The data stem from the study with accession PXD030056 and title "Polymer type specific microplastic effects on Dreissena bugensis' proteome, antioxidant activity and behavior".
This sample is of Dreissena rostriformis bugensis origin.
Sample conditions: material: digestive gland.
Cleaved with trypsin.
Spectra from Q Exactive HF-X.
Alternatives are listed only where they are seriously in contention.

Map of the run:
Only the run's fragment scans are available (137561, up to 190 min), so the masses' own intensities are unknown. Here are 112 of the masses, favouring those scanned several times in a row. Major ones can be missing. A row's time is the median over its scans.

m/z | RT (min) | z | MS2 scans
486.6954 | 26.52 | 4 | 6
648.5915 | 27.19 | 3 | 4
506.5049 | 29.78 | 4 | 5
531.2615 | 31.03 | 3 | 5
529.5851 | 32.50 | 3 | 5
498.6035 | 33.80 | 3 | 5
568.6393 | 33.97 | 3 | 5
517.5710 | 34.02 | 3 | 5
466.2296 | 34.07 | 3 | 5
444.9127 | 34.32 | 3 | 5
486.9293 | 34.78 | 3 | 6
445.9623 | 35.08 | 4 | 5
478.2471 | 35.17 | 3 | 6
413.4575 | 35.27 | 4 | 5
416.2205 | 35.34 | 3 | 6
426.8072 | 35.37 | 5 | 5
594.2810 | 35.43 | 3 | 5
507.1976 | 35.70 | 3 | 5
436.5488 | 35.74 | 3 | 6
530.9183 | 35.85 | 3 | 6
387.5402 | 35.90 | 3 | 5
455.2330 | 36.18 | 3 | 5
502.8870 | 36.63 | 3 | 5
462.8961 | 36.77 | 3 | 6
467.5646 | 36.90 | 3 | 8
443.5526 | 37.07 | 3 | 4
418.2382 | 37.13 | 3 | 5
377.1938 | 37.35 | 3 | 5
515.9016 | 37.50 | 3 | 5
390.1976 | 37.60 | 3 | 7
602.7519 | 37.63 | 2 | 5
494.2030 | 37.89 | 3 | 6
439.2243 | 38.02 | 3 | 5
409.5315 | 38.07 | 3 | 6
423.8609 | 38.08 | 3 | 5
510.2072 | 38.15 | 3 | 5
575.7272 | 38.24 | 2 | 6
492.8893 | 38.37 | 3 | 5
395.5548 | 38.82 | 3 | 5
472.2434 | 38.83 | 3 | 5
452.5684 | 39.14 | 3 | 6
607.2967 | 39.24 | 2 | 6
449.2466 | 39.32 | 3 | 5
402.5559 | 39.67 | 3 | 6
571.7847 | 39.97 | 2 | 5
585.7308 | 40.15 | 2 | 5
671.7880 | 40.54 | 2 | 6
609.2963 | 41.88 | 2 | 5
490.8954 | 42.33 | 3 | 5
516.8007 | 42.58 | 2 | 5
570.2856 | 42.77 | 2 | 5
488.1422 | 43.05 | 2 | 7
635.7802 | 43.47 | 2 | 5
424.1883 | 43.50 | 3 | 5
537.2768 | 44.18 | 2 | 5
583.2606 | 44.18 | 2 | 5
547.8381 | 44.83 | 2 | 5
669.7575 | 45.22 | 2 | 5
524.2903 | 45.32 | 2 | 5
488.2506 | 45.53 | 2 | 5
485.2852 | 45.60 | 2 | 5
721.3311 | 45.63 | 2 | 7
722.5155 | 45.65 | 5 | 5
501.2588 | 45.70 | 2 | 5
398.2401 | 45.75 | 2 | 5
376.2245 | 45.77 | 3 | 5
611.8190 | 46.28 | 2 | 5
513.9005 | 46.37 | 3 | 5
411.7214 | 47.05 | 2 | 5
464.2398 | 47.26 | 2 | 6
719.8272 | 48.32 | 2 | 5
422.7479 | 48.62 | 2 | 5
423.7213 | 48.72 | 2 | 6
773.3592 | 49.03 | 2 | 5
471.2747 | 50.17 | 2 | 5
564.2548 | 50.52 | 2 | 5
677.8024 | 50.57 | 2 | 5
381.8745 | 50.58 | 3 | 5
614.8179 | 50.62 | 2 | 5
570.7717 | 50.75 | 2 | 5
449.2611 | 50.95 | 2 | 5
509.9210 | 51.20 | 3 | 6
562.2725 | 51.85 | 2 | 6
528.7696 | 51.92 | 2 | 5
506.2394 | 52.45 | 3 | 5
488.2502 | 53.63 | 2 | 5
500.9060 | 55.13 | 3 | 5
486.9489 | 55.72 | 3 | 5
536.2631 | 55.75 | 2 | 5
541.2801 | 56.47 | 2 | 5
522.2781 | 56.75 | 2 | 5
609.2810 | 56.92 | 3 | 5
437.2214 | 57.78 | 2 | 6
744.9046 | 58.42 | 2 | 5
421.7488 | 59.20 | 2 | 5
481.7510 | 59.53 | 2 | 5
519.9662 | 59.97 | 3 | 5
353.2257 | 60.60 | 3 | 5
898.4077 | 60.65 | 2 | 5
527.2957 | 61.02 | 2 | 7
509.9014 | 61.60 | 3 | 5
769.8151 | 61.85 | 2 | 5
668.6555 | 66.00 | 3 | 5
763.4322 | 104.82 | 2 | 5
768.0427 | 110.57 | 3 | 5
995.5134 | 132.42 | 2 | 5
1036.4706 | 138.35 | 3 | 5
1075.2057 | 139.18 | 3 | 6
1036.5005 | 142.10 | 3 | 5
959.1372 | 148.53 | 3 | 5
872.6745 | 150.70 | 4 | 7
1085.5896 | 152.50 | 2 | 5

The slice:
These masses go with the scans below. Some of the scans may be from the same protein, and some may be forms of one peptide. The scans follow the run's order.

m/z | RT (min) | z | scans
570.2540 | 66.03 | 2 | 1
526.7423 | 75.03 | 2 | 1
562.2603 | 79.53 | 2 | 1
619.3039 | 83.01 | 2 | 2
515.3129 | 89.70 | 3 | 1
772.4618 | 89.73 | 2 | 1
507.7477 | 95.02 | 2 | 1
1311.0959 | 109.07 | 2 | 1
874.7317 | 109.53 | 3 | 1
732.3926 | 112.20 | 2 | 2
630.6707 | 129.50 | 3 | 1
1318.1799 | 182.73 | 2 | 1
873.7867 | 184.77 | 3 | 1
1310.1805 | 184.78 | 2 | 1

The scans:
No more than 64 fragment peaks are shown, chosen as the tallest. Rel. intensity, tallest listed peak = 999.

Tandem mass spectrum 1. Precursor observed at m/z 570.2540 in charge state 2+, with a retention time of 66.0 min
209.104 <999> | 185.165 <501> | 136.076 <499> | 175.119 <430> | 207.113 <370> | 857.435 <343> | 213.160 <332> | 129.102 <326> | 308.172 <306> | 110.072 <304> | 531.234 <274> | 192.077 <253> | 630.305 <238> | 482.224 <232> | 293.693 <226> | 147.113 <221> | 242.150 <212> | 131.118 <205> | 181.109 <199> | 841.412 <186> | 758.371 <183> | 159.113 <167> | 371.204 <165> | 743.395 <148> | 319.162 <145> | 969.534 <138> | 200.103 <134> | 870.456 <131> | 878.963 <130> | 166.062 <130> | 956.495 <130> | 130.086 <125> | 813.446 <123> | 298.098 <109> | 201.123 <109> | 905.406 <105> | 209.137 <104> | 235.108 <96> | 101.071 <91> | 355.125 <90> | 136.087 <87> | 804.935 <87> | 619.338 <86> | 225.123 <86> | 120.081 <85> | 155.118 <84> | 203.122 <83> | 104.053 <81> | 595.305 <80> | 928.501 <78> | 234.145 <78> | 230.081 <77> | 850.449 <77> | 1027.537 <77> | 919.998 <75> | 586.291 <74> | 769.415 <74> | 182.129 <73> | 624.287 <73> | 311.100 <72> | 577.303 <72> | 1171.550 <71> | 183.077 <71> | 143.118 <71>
Top hit: AYM[Oxidation]YLYGDK
How sure: fairly high
Peak identities: Imm-Y (136.076); a2 (207.113); y1-H2O (129.102); y4 (482.224); y1 (147.113); y7-CH4SO (841.412); y6 (758.371); y3 (319.162); y1-NH3 (130.086); y7 (905.406); b2 (235.108); Imm-M (104.053); y5 (595.305); y5-H2O (577.303)

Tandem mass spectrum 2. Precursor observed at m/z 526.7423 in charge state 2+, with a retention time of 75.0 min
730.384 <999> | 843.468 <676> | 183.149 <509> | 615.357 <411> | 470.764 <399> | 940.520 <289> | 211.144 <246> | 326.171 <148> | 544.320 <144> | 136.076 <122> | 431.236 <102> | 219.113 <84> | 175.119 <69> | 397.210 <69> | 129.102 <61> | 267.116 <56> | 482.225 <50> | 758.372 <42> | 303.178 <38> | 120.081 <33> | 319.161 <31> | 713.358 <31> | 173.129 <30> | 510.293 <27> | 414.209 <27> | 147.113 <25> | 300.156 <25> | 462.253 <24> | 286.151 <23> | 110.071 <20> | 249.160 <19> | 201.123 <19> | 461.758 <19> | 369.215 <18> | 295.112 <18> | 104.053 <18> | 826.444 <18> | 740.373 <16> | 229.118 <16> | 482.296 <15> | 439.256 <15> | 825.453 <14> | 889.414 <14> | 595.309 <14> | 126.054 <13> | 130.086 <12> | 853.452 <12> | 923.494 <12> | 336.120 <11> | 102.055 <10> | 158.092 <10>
Compared with scan 1, the neutral mass is about 87.02 Da lighter. Recurring here: scan 1's y1, y3, y4, y5 and y6.
Top hit: YMYLYGDK
How sure: fairly high
Peak identities: Imm-Y (136.076); y1-H2O (129.102); a2 (267.116); y4 (482.225); y6 (758.372); y3 (319.161); y1 (147.113); b2 (295.112); Imm-M (104.053); y7 (889.414); y5 (595.309); y1-NH3 (130.086)

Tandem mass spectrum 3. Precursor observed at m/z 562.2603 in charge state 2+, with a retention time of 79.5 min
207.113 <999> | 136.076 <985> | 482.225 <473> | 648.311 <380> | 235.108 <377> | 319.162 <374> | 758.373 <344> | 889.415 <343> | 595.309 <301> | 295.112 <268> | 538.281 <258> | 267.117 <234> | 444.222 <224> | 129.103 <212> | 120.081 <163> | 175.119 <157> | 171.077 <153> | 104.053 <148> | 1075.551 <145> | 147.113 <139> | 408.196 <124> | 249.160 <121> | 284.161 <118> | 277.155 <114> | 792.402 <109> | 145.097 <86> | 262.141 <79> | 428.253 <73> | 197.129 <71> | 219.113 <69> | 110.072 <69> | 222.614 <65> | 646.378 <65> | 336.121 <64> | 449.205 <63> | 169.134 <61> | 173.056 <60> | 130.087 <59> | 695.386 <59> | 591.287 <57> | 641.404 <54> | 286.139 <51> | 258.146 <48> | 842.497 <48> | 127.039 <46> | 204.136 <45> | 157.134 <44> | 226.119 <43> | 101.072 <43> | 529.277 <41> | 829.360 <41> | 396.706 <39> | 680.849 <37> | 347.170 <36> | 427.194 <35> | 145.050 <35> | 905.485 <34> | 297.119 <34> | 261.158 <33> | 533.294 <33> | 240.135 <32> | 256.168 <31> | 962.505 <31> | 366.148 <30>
Compared with scan 1, this peptide measures about 15.99 Da lighter. Recurring here: that scan's b2, y1, y3, y4, y5 and y6. Moved by the same mass: that scan's y7 to 889.415.
Top hit: AYMYLYGDK
How sure: high
Peak identities: a2 (207.113); Imm-Y (136.076); y4 (482.225); b2 (235.108); y3 (319.162); y6 (758.373); y7 (889.415); y5 (595.309); int(YM) (295.112); int(YM-CO) (267.117); y1-H2O (129.103); Imm-M (104.053); y1 (147.113); int(MYL) (408.196); int(YL-CO) (249.160); int(YL) (277.155); y2 (262.141); int(YGD) (336.121); int(LYGD) (449.205); int(GD) (173.056); y1-NH3 (130.087); b3 (366.148)

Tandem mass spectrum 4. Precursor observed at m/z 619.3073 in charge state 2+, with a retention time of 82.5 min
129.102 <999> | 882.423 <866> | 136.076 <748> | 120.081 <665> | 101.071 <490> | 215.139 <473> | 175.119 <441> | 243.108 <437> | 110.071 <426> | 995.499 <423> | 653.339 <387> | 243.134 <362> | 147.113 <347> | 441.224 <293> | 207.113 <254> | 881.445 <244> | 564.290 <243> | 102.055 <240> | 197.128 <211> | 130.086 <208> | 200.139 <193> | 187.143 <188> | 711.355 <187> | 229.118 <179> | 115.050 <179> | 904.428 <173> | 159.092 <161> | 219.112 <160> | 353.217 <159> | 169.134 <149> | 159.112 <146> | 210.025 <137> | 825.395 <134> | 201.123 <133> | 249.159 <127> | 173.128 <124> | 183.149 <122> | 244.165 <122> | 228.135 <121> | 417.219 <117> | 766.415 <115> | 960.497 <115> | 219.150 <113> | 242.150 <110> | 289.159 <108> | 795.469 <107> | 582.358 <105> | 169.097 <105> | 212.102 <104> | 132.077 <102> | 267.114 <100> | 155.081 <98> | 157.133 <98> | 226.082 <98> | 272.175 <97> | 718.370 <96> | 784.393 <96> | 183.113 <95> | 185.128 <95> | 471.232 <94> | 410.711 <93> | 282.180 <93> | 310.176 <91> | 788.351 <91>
Top hit: GGQIGNFFQNR
How sure: high
Peak identities: y7 (882.423); Imm-F (120.081); Imm-Q (101.071); y1 (175.119); b3 (243.108); y8 (995.499); y4 (564.290); y5 (711.355); b2 (115.050); y6 (825.395); y3 (417.219); y2 (289.159); b3-NH3 (226.082)

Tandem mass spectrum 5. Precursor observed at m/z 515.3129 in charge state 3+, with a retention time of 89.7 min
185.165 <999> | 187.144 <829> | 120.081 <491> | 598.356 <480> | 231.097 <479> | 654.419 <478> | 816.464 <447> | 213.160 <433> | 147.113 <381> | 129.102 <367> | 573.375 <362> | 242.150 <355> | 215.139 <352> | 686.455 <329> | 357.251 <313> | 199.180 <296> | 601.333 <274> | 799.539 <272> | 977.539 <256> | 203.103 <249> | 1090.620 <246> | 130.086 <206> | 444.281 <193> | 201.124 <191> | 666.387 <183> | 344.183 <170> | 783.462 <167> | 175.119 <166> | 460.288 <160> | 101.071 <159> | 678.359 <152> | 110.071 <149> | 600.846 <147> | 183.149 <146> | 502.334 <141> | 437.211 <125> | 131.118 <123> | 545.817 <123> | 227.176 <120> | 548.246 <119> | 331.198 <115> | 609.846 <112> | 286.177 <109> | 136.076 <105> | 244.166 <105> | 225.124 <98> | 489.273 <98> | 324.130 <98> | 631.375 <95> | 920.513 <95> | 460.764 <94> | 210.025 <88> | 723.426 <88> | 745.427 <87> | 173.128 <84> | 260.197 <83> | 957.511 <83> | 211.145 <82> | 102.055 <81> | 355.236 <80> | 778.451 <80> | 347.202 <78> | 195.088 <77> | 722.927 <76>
Top hit: VLIQLGHEPISPIK
How sure: high
Peak identities: a2 (185.165); y6 (654.419); b2 (213.160); y1 (147.113); y1-H2O (129.102); y3 (357.251); y11-NH3²⁺ (601.333); y9 (977.539); y10 (1090.620); y1-NH3 (130.086); y4 (444.281); y12²⁺ (666.387); y7 (783.462); Imm-Q (101.071); Imm-H (110.071); y11-H2O²⁺ (600.846); int(LGHE) (437.211); y10²⁺ (545.817); y11²⁺ (609.846); y9²⁺ (489.273); int(GHE) (324.130); y8 (920.513); y8²⁺ (460.764); y13²⁺ iso1 (723.426); y2 (260.197); Imm-E (102.055); int(LIQ) (355.236); y13²⁺ (722.927)
Another precursor seems to contribute: TEIIILATR [z=2] - y1 (175.119); b2 (231.097); b3 (344.183); y3 (347.202); y4 (460.288); y5 (573.375); y6 (686.455); y7 (799.539)

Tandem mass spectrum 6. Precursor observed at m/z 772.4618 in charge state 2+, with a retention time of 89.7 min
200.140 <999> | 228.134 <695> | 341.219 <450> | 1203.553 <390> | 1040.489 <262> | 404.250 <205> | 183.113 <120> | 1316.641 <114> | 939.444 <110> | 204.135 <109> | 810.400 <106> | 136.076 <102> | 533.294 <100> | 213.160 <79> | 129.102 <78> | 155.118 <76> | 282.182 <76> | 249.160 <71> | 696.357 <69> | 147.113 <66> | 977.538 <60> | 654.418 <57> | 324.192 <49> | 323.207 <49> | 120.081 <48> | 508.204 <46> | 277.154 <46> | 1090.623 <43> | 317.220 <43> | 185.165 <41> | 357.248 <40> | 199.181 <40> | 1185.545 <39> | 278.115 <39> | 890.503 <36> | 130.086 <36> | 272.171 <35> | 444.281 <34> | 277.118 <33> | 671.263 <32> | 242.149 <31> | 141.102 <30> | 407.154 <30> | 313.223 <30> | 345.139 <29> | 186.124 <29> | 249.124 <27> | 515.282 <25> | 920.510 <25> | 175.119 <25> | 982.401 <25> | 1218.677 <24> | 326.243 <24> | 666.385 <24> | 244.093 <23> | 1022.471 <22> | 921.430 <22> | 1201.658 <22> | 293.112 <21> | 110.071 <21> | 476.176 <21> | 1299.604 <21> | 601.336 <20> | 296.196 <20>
Same neutral mass as scan 5, at another charge and at about the same time. Recurring here: scan 5's y1, y3, y4, y6, y8, y9, y10 and y12²⁺.
Top hit: VLIQLGHEPISPIK
How sure: fairly high
Peak identities: b2 (213.160); y1-H2O (129.102); y1 (147.113); y9 (977.538); y6 (654.418); y10 (1090.623); a2 (185.165); y3 (357.248); b8 (890.503); y1-NH3 (130.086); y4 (444.281); y8 (920.510); y11 (1218.677); b3 (326.243); y12²⁺ (666.385); y11-NH3 (1201.658); Imm-H (110.071); y11-NH3²⁺ (601.336)

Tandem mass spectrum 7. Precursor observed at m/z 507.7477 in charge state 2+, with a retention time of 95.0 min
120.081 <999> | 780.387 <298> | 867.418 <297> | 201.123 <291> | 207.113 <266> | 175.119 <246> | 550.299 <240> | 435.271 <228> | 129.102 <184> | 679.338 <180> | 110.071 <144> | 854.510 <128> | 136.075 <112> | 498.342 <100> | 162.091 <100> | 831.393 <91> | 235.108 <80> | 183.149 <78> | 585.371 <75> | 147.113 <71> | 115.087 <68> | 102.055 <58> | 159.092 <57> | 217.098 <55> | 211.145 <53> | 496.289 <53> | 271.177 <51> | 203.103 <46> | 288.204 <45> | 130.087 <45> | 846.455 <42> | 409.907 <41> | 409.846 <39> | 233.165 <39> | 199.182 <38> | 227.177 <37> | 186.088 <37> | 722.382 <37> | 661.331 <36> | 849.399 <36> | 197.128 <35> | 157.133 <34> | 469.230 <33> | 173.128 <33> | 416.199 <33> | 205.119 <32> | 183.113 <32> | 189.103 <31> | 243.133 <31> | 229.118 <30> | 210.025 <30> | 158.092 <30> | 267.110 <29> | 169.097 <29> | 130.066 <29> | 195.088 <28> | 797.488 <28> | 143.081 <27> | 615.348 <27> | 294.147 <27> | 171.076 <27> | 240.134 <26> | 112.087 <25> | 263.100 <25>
Top hit: FSTEDFLR
How sure: high
Peak identities: Imm-F (120.081); y6 (780.387); y7 (867.418); a2 (207.113); y1 (175.119); y4 (550.299); y3 (435.271); y5 (679.338); b2 (235.108); Imm-E (102.055); b2-H2O (217.098); y2-NH3 (271.177); y2 (288.204); y5-H2O (661.331); y7-H2O (849.399); y1-NH3 (158.092); Imm-R-NH3 (112.087); int(DF) (263.100)

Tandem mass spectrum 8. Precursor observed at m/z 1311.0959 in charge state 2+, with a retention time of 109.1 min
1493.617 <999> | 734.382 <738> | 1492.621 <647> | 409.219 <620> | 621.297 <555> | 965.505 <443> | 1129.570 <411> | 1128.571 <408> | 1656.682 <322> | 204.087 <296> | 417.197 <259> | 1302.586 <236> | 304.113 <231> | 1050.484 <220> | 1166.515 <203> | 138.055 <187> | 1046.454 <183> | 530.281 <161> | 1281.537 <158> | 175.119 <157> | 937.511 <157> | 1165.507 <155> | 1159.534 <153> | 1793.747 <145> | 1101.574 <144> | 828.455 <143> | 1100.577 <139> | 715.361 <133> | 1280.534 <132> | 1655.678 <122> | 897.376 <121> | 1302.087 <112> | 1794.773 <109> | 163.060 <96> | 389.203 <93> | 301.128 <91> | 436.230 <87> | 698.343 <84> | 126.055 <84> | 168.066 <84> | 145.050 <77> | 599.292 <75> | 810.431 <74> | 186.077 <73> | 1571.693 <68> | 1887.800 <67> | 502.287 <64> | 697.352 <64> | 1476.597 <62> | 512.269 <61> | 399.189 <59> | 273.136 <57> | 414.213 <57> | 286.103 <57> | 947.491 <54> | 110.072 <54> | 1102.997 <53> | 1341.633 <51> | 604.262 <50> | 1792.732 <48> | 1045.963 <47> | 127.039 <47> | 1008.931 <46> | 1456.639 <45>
Top hit: TSDIIGQLHYPDDDDSDIPDYAR
How sure: fairly high
Peak identities: y13 (1493.617); y6 (734.382); y3 (409.219); y5 (621.297); b9 (965.505); b10 iso1 (1129.570); b10 (1128.571); y14 (1656.682); b4 (417.197); prec-NH3²⁺ (1302.586); b3 (304.113); y10 (1166.515); y18²⁺ (1046.454); b5 (530.281); y11 (1281.537); y1 (175.119); a9 (937.511); y20²⁺ (1159.534); y15 (1793.747); a10 iso1 (1101.574); b8 (828.455); a10 (1100.577); b7 (715.361); y15²⁺ (897.376); prec-H2O²⁺ (1302.087); a4 (389.203); int(HY) (301.128); int(GQLH) (436.230); b7-NH3 (698.343); b8-H2O (810.431); b17 (1887.800); a5 (502.287); b7-H2O (697.352); y13-NH3 (1476.597); b5-H2O (512.269); b4-H2O (399.189); int(HY-CO) (273.136); int(LHY) (414.213); b3-H2O (286.103); b9-H2O (947.491); Imm-H (110.072); y19²⁺ (1102.997); y5-NH3 (604.262); y17-H2O²⁺ (1008.931)

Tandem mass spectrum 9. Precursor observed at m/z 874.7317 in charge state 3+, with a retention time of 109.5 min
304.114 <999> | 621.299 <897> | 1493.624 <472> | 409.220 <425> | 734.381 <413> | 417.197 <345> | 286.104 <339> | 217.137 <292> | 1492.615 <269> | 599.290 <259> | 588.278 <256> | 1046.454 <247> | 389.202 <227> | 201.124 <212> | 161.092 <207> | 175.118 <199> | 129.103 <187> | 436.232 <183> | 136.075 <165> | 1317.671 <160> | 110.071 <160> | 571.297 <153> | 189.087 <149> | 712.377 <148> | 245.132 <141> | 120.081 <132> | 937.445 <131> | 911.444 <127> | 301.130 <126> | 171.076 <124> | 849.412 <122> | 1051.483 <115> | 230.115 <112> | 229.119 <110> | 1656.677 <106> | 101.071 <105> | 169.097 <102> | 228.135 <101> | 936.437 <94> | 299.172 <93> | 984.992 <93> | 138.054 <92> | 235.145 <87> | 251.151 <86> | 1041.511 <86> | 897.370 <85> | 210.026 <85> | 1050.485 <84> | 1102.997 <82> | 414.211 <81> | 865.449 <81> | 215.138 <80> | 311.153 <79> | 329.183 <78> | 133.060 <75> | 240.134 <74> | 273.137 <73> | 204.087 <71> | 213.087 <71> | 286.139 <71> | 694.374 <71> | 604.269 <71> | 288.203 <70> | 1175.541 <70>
Top hit: TSDIIGQLHYPDDDDSDIPDYAR selected as M+1
How sure: high
Peak identities: b3 (304.114); y5 (621.299); y13 (1493.624); y3 (409.220); y6 (734.381); b4 (417.197); b3-H2O (286.104); y18²⁺ (1046.454); a4 (389.202); int(DI-CO) (201.124); a2 (161.092); y1 (175.118); int(GQLH) (436.232); Imm-Y (136.075); Imm-H (110.071); b2 (189.087); y8 iso1 (937.445); int(HY) (301.130); b2-H2O (171.076); y7 (849.412); y9 (1051.483); int(DI) (229.119); y14 (1656.677); Imm-Q (101.071); y8 (936.437); int(IGQ) (299.172); int(LH) (251.151); y15²⁺ (897.370); y19²⁺ (1102.997); int(LHY) (414.211); y5²⁺ (311.153); int(HY-CO) (273.137); int(PD) (213.087); y5-NH3 (604.269)

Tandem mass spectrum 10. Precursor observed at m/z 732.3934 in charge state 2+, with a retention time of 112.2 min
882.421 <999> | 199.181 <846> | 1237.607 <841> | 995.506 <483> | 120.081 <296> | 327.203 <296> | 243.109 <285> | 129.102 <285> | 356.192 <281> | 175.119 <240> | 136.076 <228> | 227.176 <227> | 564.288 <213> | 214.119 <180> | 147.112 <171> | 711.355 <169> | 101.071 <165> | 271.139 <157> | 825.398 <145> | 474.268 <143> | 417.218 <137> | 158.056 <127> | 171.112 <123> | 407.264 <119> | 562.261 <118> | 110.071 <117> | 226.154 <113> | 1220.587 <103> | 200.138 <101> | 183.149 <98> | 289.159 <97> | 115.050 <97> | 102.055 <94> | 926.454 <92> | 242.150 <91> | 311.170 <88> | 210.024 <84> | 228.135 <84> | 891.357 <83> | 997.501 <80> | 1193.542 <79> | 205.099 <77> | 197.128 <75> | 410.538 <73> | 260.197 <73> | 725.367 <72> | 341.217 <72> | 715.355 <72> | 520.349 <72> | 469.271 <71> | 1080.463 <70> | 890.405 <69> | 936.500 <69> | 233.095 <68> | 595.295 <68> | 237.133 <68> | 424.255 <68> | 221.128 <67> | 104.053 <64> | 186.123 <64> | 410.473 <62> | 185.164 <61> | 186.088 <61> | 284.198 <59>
Against scan 4, the neutral mass is about 226.17 Da heavier. Recurring here: that scan's y1, y2, y3, y4, y5, y6, y7 and y8. Shifted by that mass: that scan's b2 to 341.217 (b4 here), b3 to 469.271 (b5 here).
Top hit: LIGGQIGNFFQNR
How sure: high
Peak identities: y7 (882.421); a2 (199.181); y11 (1237.607); y8 (995.506); Imm-F (120.081); int(QN) (243.109); int(IGGQ) (356.192); y1 (175.119); b2 (227.176); y4 (564.288); y5 (711.355); Imm-Q (101.071); y6 (825.398); y3 (417.218); int(IG) (171.112); y11-NH3 (1220.587); y2 (289.159); int(GG) (115.050); int(QI) (242.150); int(IGG) (228.135); b4 (341.217); b5 (469.271); int(GQ) (186.088); b3 (284.198)

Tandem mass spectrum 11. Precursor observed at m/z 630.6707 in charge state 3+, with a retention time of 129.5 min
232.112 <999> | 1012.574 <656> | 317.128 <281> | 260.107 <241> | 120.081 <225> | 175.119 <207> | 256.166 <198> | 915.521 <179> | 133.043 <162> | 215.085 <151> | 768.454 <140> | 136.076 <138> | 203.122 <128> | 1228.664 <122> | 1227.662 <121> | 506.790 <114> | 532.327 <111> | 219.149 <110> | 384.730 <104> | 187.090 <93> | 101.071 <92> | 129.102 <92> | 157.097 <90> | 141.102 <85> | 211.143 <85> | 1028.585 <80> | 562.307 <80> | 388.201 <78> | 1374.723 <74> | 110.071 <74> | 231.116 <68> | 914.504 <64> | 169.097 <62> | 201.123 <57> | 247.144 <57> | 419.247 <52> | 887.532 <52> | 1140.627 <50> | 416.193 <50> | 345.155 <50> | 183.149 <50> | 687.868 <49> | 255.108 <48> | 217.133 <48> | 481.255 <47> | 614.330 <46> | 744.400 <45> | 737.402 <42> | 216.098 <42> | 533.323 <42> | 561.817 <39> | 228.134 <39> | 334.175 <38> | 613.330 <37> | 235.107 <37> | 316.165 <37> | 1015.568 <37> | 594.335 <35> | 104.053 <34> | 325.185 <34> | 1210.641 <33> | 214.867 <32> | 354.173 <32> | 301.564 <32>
Top hit: C[Carbamidomethyl]VGVVFSQPFHVLMIR selected as M+1
How sure: high
Peak identities: a2 (232.112); y8 (1012.574); b3 (317.128); b2 (260.107); Imm-F (120.081); y1 (175.119); int(VGV) (256.166); y7 (915.521); a1 (133.043); y6 (768.454); y10 iso1 (1228.664); y10 (1227.662); y8²⁺ (506.790); y4 (532.327); int(VF-CO) (219.149); y6²⁺ (384.730); Imm-Q (101.071); int(VG-CO) (129.102); int(VG) (157.097); y9-NH3²⁺ (562.307); a4 (388.201); y11 (1374.723); Imm-H (110.071); int(VF) (247.144); y3 (419.247); y9 (1140.627); b4 (416.193); y11²⁺ (687.868); int(PFHV) (481.255); y10²⁺ (614.330); y12²⁺ (737.402); int(SQ) (216.098); int(VFS) (334.175); int(FS) (235.107); int(VFS-H2O) (316.165); int(PFHVL) (594.335); Imm-M (104.053); y10-NH3 (1210.641)

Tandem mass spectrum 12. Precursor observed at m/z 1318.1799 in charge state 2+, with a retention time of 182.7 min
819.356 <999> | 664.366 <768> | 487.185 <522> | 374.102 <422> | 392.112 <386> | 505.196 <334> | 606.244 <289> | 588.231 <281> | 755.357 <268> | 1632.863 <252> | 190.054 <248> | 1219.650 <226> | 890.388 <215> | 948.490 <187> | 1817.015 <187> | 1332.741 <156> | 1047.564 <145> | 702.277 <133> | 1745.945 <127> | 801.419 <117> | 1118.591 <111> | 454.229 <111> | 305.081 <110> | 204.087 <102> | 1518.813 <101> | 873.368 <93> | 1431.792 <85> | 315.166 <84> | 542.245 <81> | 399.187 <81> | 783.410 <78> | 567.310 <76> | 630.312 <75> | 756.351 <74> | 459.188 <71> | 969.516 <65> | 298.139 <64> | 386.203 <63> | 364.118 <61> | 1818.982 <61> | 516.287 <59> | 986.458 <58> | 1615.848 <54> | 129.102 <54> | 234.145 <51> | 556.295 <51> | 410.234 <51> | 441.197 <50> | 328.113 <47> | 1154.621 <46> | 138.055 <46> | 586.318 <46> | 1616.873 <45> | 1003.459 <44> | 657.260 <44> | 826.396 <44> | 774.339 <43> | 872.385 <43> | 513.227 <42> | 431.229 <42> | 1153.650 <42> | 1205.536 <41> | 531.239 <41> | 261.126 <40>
Top hit: [Acetyl]-M[Oxidation]DSLTNVAINSVITAVFHPIGYSK
How sure: high
Peak identities: b7 (819.356); y6 (664.366); b4-H2O (487.185); b3-H2O (374.102); b3 (392.112); b4 (505.196); b5 (606.244); b5-H2O (588.231); b7-CH4SO (755.357); y15 (1632.863); b1 (190.054); y11 (1219.650); b8 (890.388); y8 (948.490); y17 (1817.015); y12 (1332.741); y9 (1047.564); b6-H2O (702.277); y16 (1745.945); y7 (801.419); y10 (1118.591); y4 (454.229); b2 (305.081); y14 (1518.813); b8-NH3 (873.368); y13 (1431.792); int(TNV) (315.166); b5-CH4SO (542.245); y7-H2O (783.410); y5 (567.310); int(TNVA) (386.203); a3 (364.118); b9-NH3 (986.458); y15-NH3 (1615.848); y1-H2O (129.102); y2 (234.145); b4-CH4SO (441.197); b3-CH4SO (328.113); b9 (1003.459); b8-CH4SO (826.396); b8-H2O (872.385); int(PIGY) (431.229)

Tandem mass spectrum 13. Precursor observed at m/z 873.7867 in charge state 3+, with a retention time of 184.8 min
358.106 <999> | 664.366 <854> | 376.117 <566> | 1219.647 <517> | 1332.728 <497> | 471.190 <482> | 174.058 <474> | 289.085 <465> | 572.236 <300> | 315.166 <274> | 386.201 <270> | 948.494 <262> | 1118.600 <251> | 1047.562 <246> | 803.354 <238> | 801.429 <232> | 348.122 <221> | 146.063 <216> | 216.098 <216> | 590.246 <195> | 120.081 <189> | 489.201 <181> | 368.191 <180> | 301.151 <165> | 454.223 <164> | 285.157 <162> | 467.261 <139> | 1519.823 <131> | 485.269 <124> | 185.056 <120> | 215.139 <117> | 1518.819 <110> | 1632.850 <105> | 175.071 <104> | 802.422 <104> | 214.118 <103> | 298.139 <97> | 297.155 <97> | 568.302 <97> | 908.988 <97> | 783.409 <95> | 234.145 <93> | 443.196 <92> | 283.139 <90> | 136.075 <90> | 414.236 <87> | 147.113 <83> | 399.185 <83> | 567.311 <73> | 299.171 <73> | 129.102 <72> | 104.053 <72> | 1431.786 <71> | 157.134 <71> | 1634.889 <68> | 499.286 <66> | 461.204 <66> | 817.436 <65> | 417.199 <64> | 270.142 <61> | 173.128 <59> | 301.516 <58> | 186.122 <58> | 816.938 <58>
Relative to scan 12, this peptide measures about 16.01 Da lighter. The peaks in common include that scan's y8, y9, y10, y11, y12, y13, y14 and y15. Shifted by that mass: that scan's b4 to 489.201, b5 to 590.246, b7 to 803.354.
Top hit: [Acetyl]-MDSLTNVAINSVITAVFHPIGYSK
How sure: high
Peak identities: b3-H2O (358.106); y6 (664.366); b3 (376.117); y11 (1219.647); y12 (1332.728); b4-H2O (471.190); b1 (174.058); b2 (289.085); b5-H2O (572.236); int(TNV) (315.166); int(TNVA) (386.201); y8 (948.494); y10 (1118.600); y9 (1047.562); b7 (803.354); y7 (801.429); a3 (348.122); a1 (146.063); int(TN) (216.098); b5 (590.246); Imm-F (120.081); b4 (489.201); int(NSV) (301.151); y4 (454.223); int(NVA) (285.157); y14 iso1 (1519.823); int(LT) (215.139); y14 (1518.819); y15 (1632.850); int(NV) (214.118); int(TNV-H2O) (297.155); y17²⁺ (908.988); y7-H2O (783.409); y2 (234.145); int(NSV-H2O) (283.139); Imm-Y (136.075); int(INSV) (414.236); y1 (147.113); y5 (567.311); int(AIN) (299.171); y1-H2O (129.102); Imm-M (104.053); y13 (1431.786); a4 (461.204); y15²⁺ iso1 (817.436); int(DSLT) (417.199); int(NV-CO) (186.122); y15²⁺ (816.938)

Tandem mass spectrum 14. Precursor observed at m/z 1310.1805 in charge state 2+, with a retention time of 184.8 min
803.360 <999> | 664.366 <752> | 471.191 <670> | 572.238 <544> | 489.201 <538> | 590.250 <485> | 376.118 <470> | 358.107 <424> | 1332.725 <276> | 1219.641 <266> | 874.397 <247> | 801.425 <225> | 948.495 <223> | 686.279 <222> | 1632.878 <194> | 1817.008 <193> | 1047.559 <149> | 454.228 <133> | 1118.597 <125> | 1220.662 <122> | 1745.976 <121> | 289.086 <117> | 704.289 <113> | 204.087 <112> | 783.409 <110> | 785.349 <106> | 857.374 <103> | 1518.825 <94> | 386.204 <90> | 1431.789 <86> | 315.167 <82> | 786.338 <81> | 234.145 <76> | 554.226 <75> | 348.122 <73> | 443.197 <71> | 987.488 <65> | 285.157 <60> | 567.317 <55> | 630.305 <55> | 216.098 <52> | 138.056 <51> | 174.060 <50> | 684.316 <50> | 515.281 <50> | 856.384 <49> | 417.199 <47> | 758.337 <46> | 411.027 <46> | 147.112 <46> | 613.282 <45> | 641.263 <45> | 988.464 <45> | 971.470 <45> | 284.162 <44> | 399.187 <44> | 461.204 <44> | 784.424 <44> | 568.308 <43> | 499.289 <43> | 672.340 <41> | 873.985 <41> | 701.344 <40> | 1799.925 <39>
The same neutral mass as scan 13, at another charge and at about the same time. Recurring here: scan 13's y8, y9, y10, y11, y12, y13, y14 and y15.
Top hit: [Acetyl]-MDSLTNVAINSVITAVFHPIGYSK
How sure: high
Peak identities: b7 (803.360); y6 (664.366); b4-H2O (471.191); b5-H2O (572.238); b4 (489.201); b5 (590.250); b3 (376.118); b3-H2O (358.107); y12 (1332.725); y11 (1219.641); b8 (874.397); y7 (801.425); y8 (948.495); b6-H2O (686.279); y15 (1632.878); y17 (1817.008); y9 (1047.559); y4 (454.228); y10 (1118.597); y16 (1745.976); b2 (289.086); b6 (704.289); y7-H2O (783.409); b7-H2O (785.349); b8-NH3 (857.374); y14 (1518.825); int(TNVA) (386.204); y13 (1431.789); int(TNV) (315.167); b7-NH3 (786.338); y2 (234.145); a3 (348.122); b9 (987.488); int(NVA) (285.157); y5 (567.317); int(TN) (216.098); b1 (174.060); b8-H2O (856.384); int(DSLT) (417.199); y1 (147.112); a4 (461.204)

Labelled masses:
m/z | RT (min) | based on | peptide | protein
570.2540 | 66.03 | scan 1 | AYM[Oxidation]YLYGDK | Amine oxidase domain-containing protein (A0A9D4IP87)
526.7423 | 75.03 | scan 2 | YMYLYGDK | Amine oxidase domain-containing protein (A0A9D4IP87)
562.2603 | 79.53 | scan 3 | AYMYLYGDK | Amine oxidase domain-containing protein (A0A9D4IP87)
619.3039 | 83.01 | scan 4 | GGQIGNFFQNR | Uncharacterized protein (A0A9D4HX05)
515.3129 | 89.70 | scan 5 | VLIQLGHEPISPIK | Uncharacterized protein (A0A9D4HX05)
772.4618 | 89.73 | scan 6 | VLIQLGHEPISPIK | Uncharacterized protein (A0A9D4HX05)
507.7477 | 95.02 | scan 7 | FSTEDFLR | Amine oxidase domain-containing protein (A0A9D4IP87)
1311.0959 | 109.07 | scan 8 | TSDIIGQLHYPDDDDSDIPDYAR | Amine oxidase domain-containing protein (A0A9D4IP87)
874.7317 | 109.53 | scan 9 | TSDIIGQLHYPDDDDSDIPDYAR selected as M+1 | Amine oxidase domain-containing protein (A0A9D4IP87)
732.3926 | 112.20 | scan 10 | LIGGQIGNFFQNR | Uncharacterized protein (A0A9D4HX05)
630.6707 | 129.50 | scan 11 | C[Carbamidomethyl]VGVVFSQPFHVLMIR selected as M+1 | Uncharacterized protein (A0A9D4HX05)
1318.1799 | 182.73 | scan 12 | [Acetyl]-M[Oxidation]DSLTNVAINSVITAVFHPIGYSK | Uncharacterized protein (A0A9D4HX05)
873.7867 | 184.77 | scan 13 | [Acetyl]-MDSLTNVAINSVITAVFHPIGYSK | Uncharacterized protein (A0A9D4HX05)
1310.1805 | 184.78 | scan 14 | [Acetyl]-MDSLTNVAINSVITAVFHPIGYSK | Uncharacterized protein (A0A9D4HX05)

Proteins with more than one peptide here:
- Scans 1, 2, 3, 7, 8 and 9: 4 peptides of Amine oxidase domain-containing protein (DPMN_159540, A0A9D4IP87, Dreissena polymorpha). These scans cover residues 161-169, 244-251 and 427-449 of its 574 residues.
- Scans 4, 5, 6, 10, 11, 12, 13 and 14: 5 peptides of Uncharacterized protein (DPMN_045064, A0A9D4HX05, Dreissena polymorpha). These scans cover residues 1-38, 79-91 and 129-144 of its 298 residues.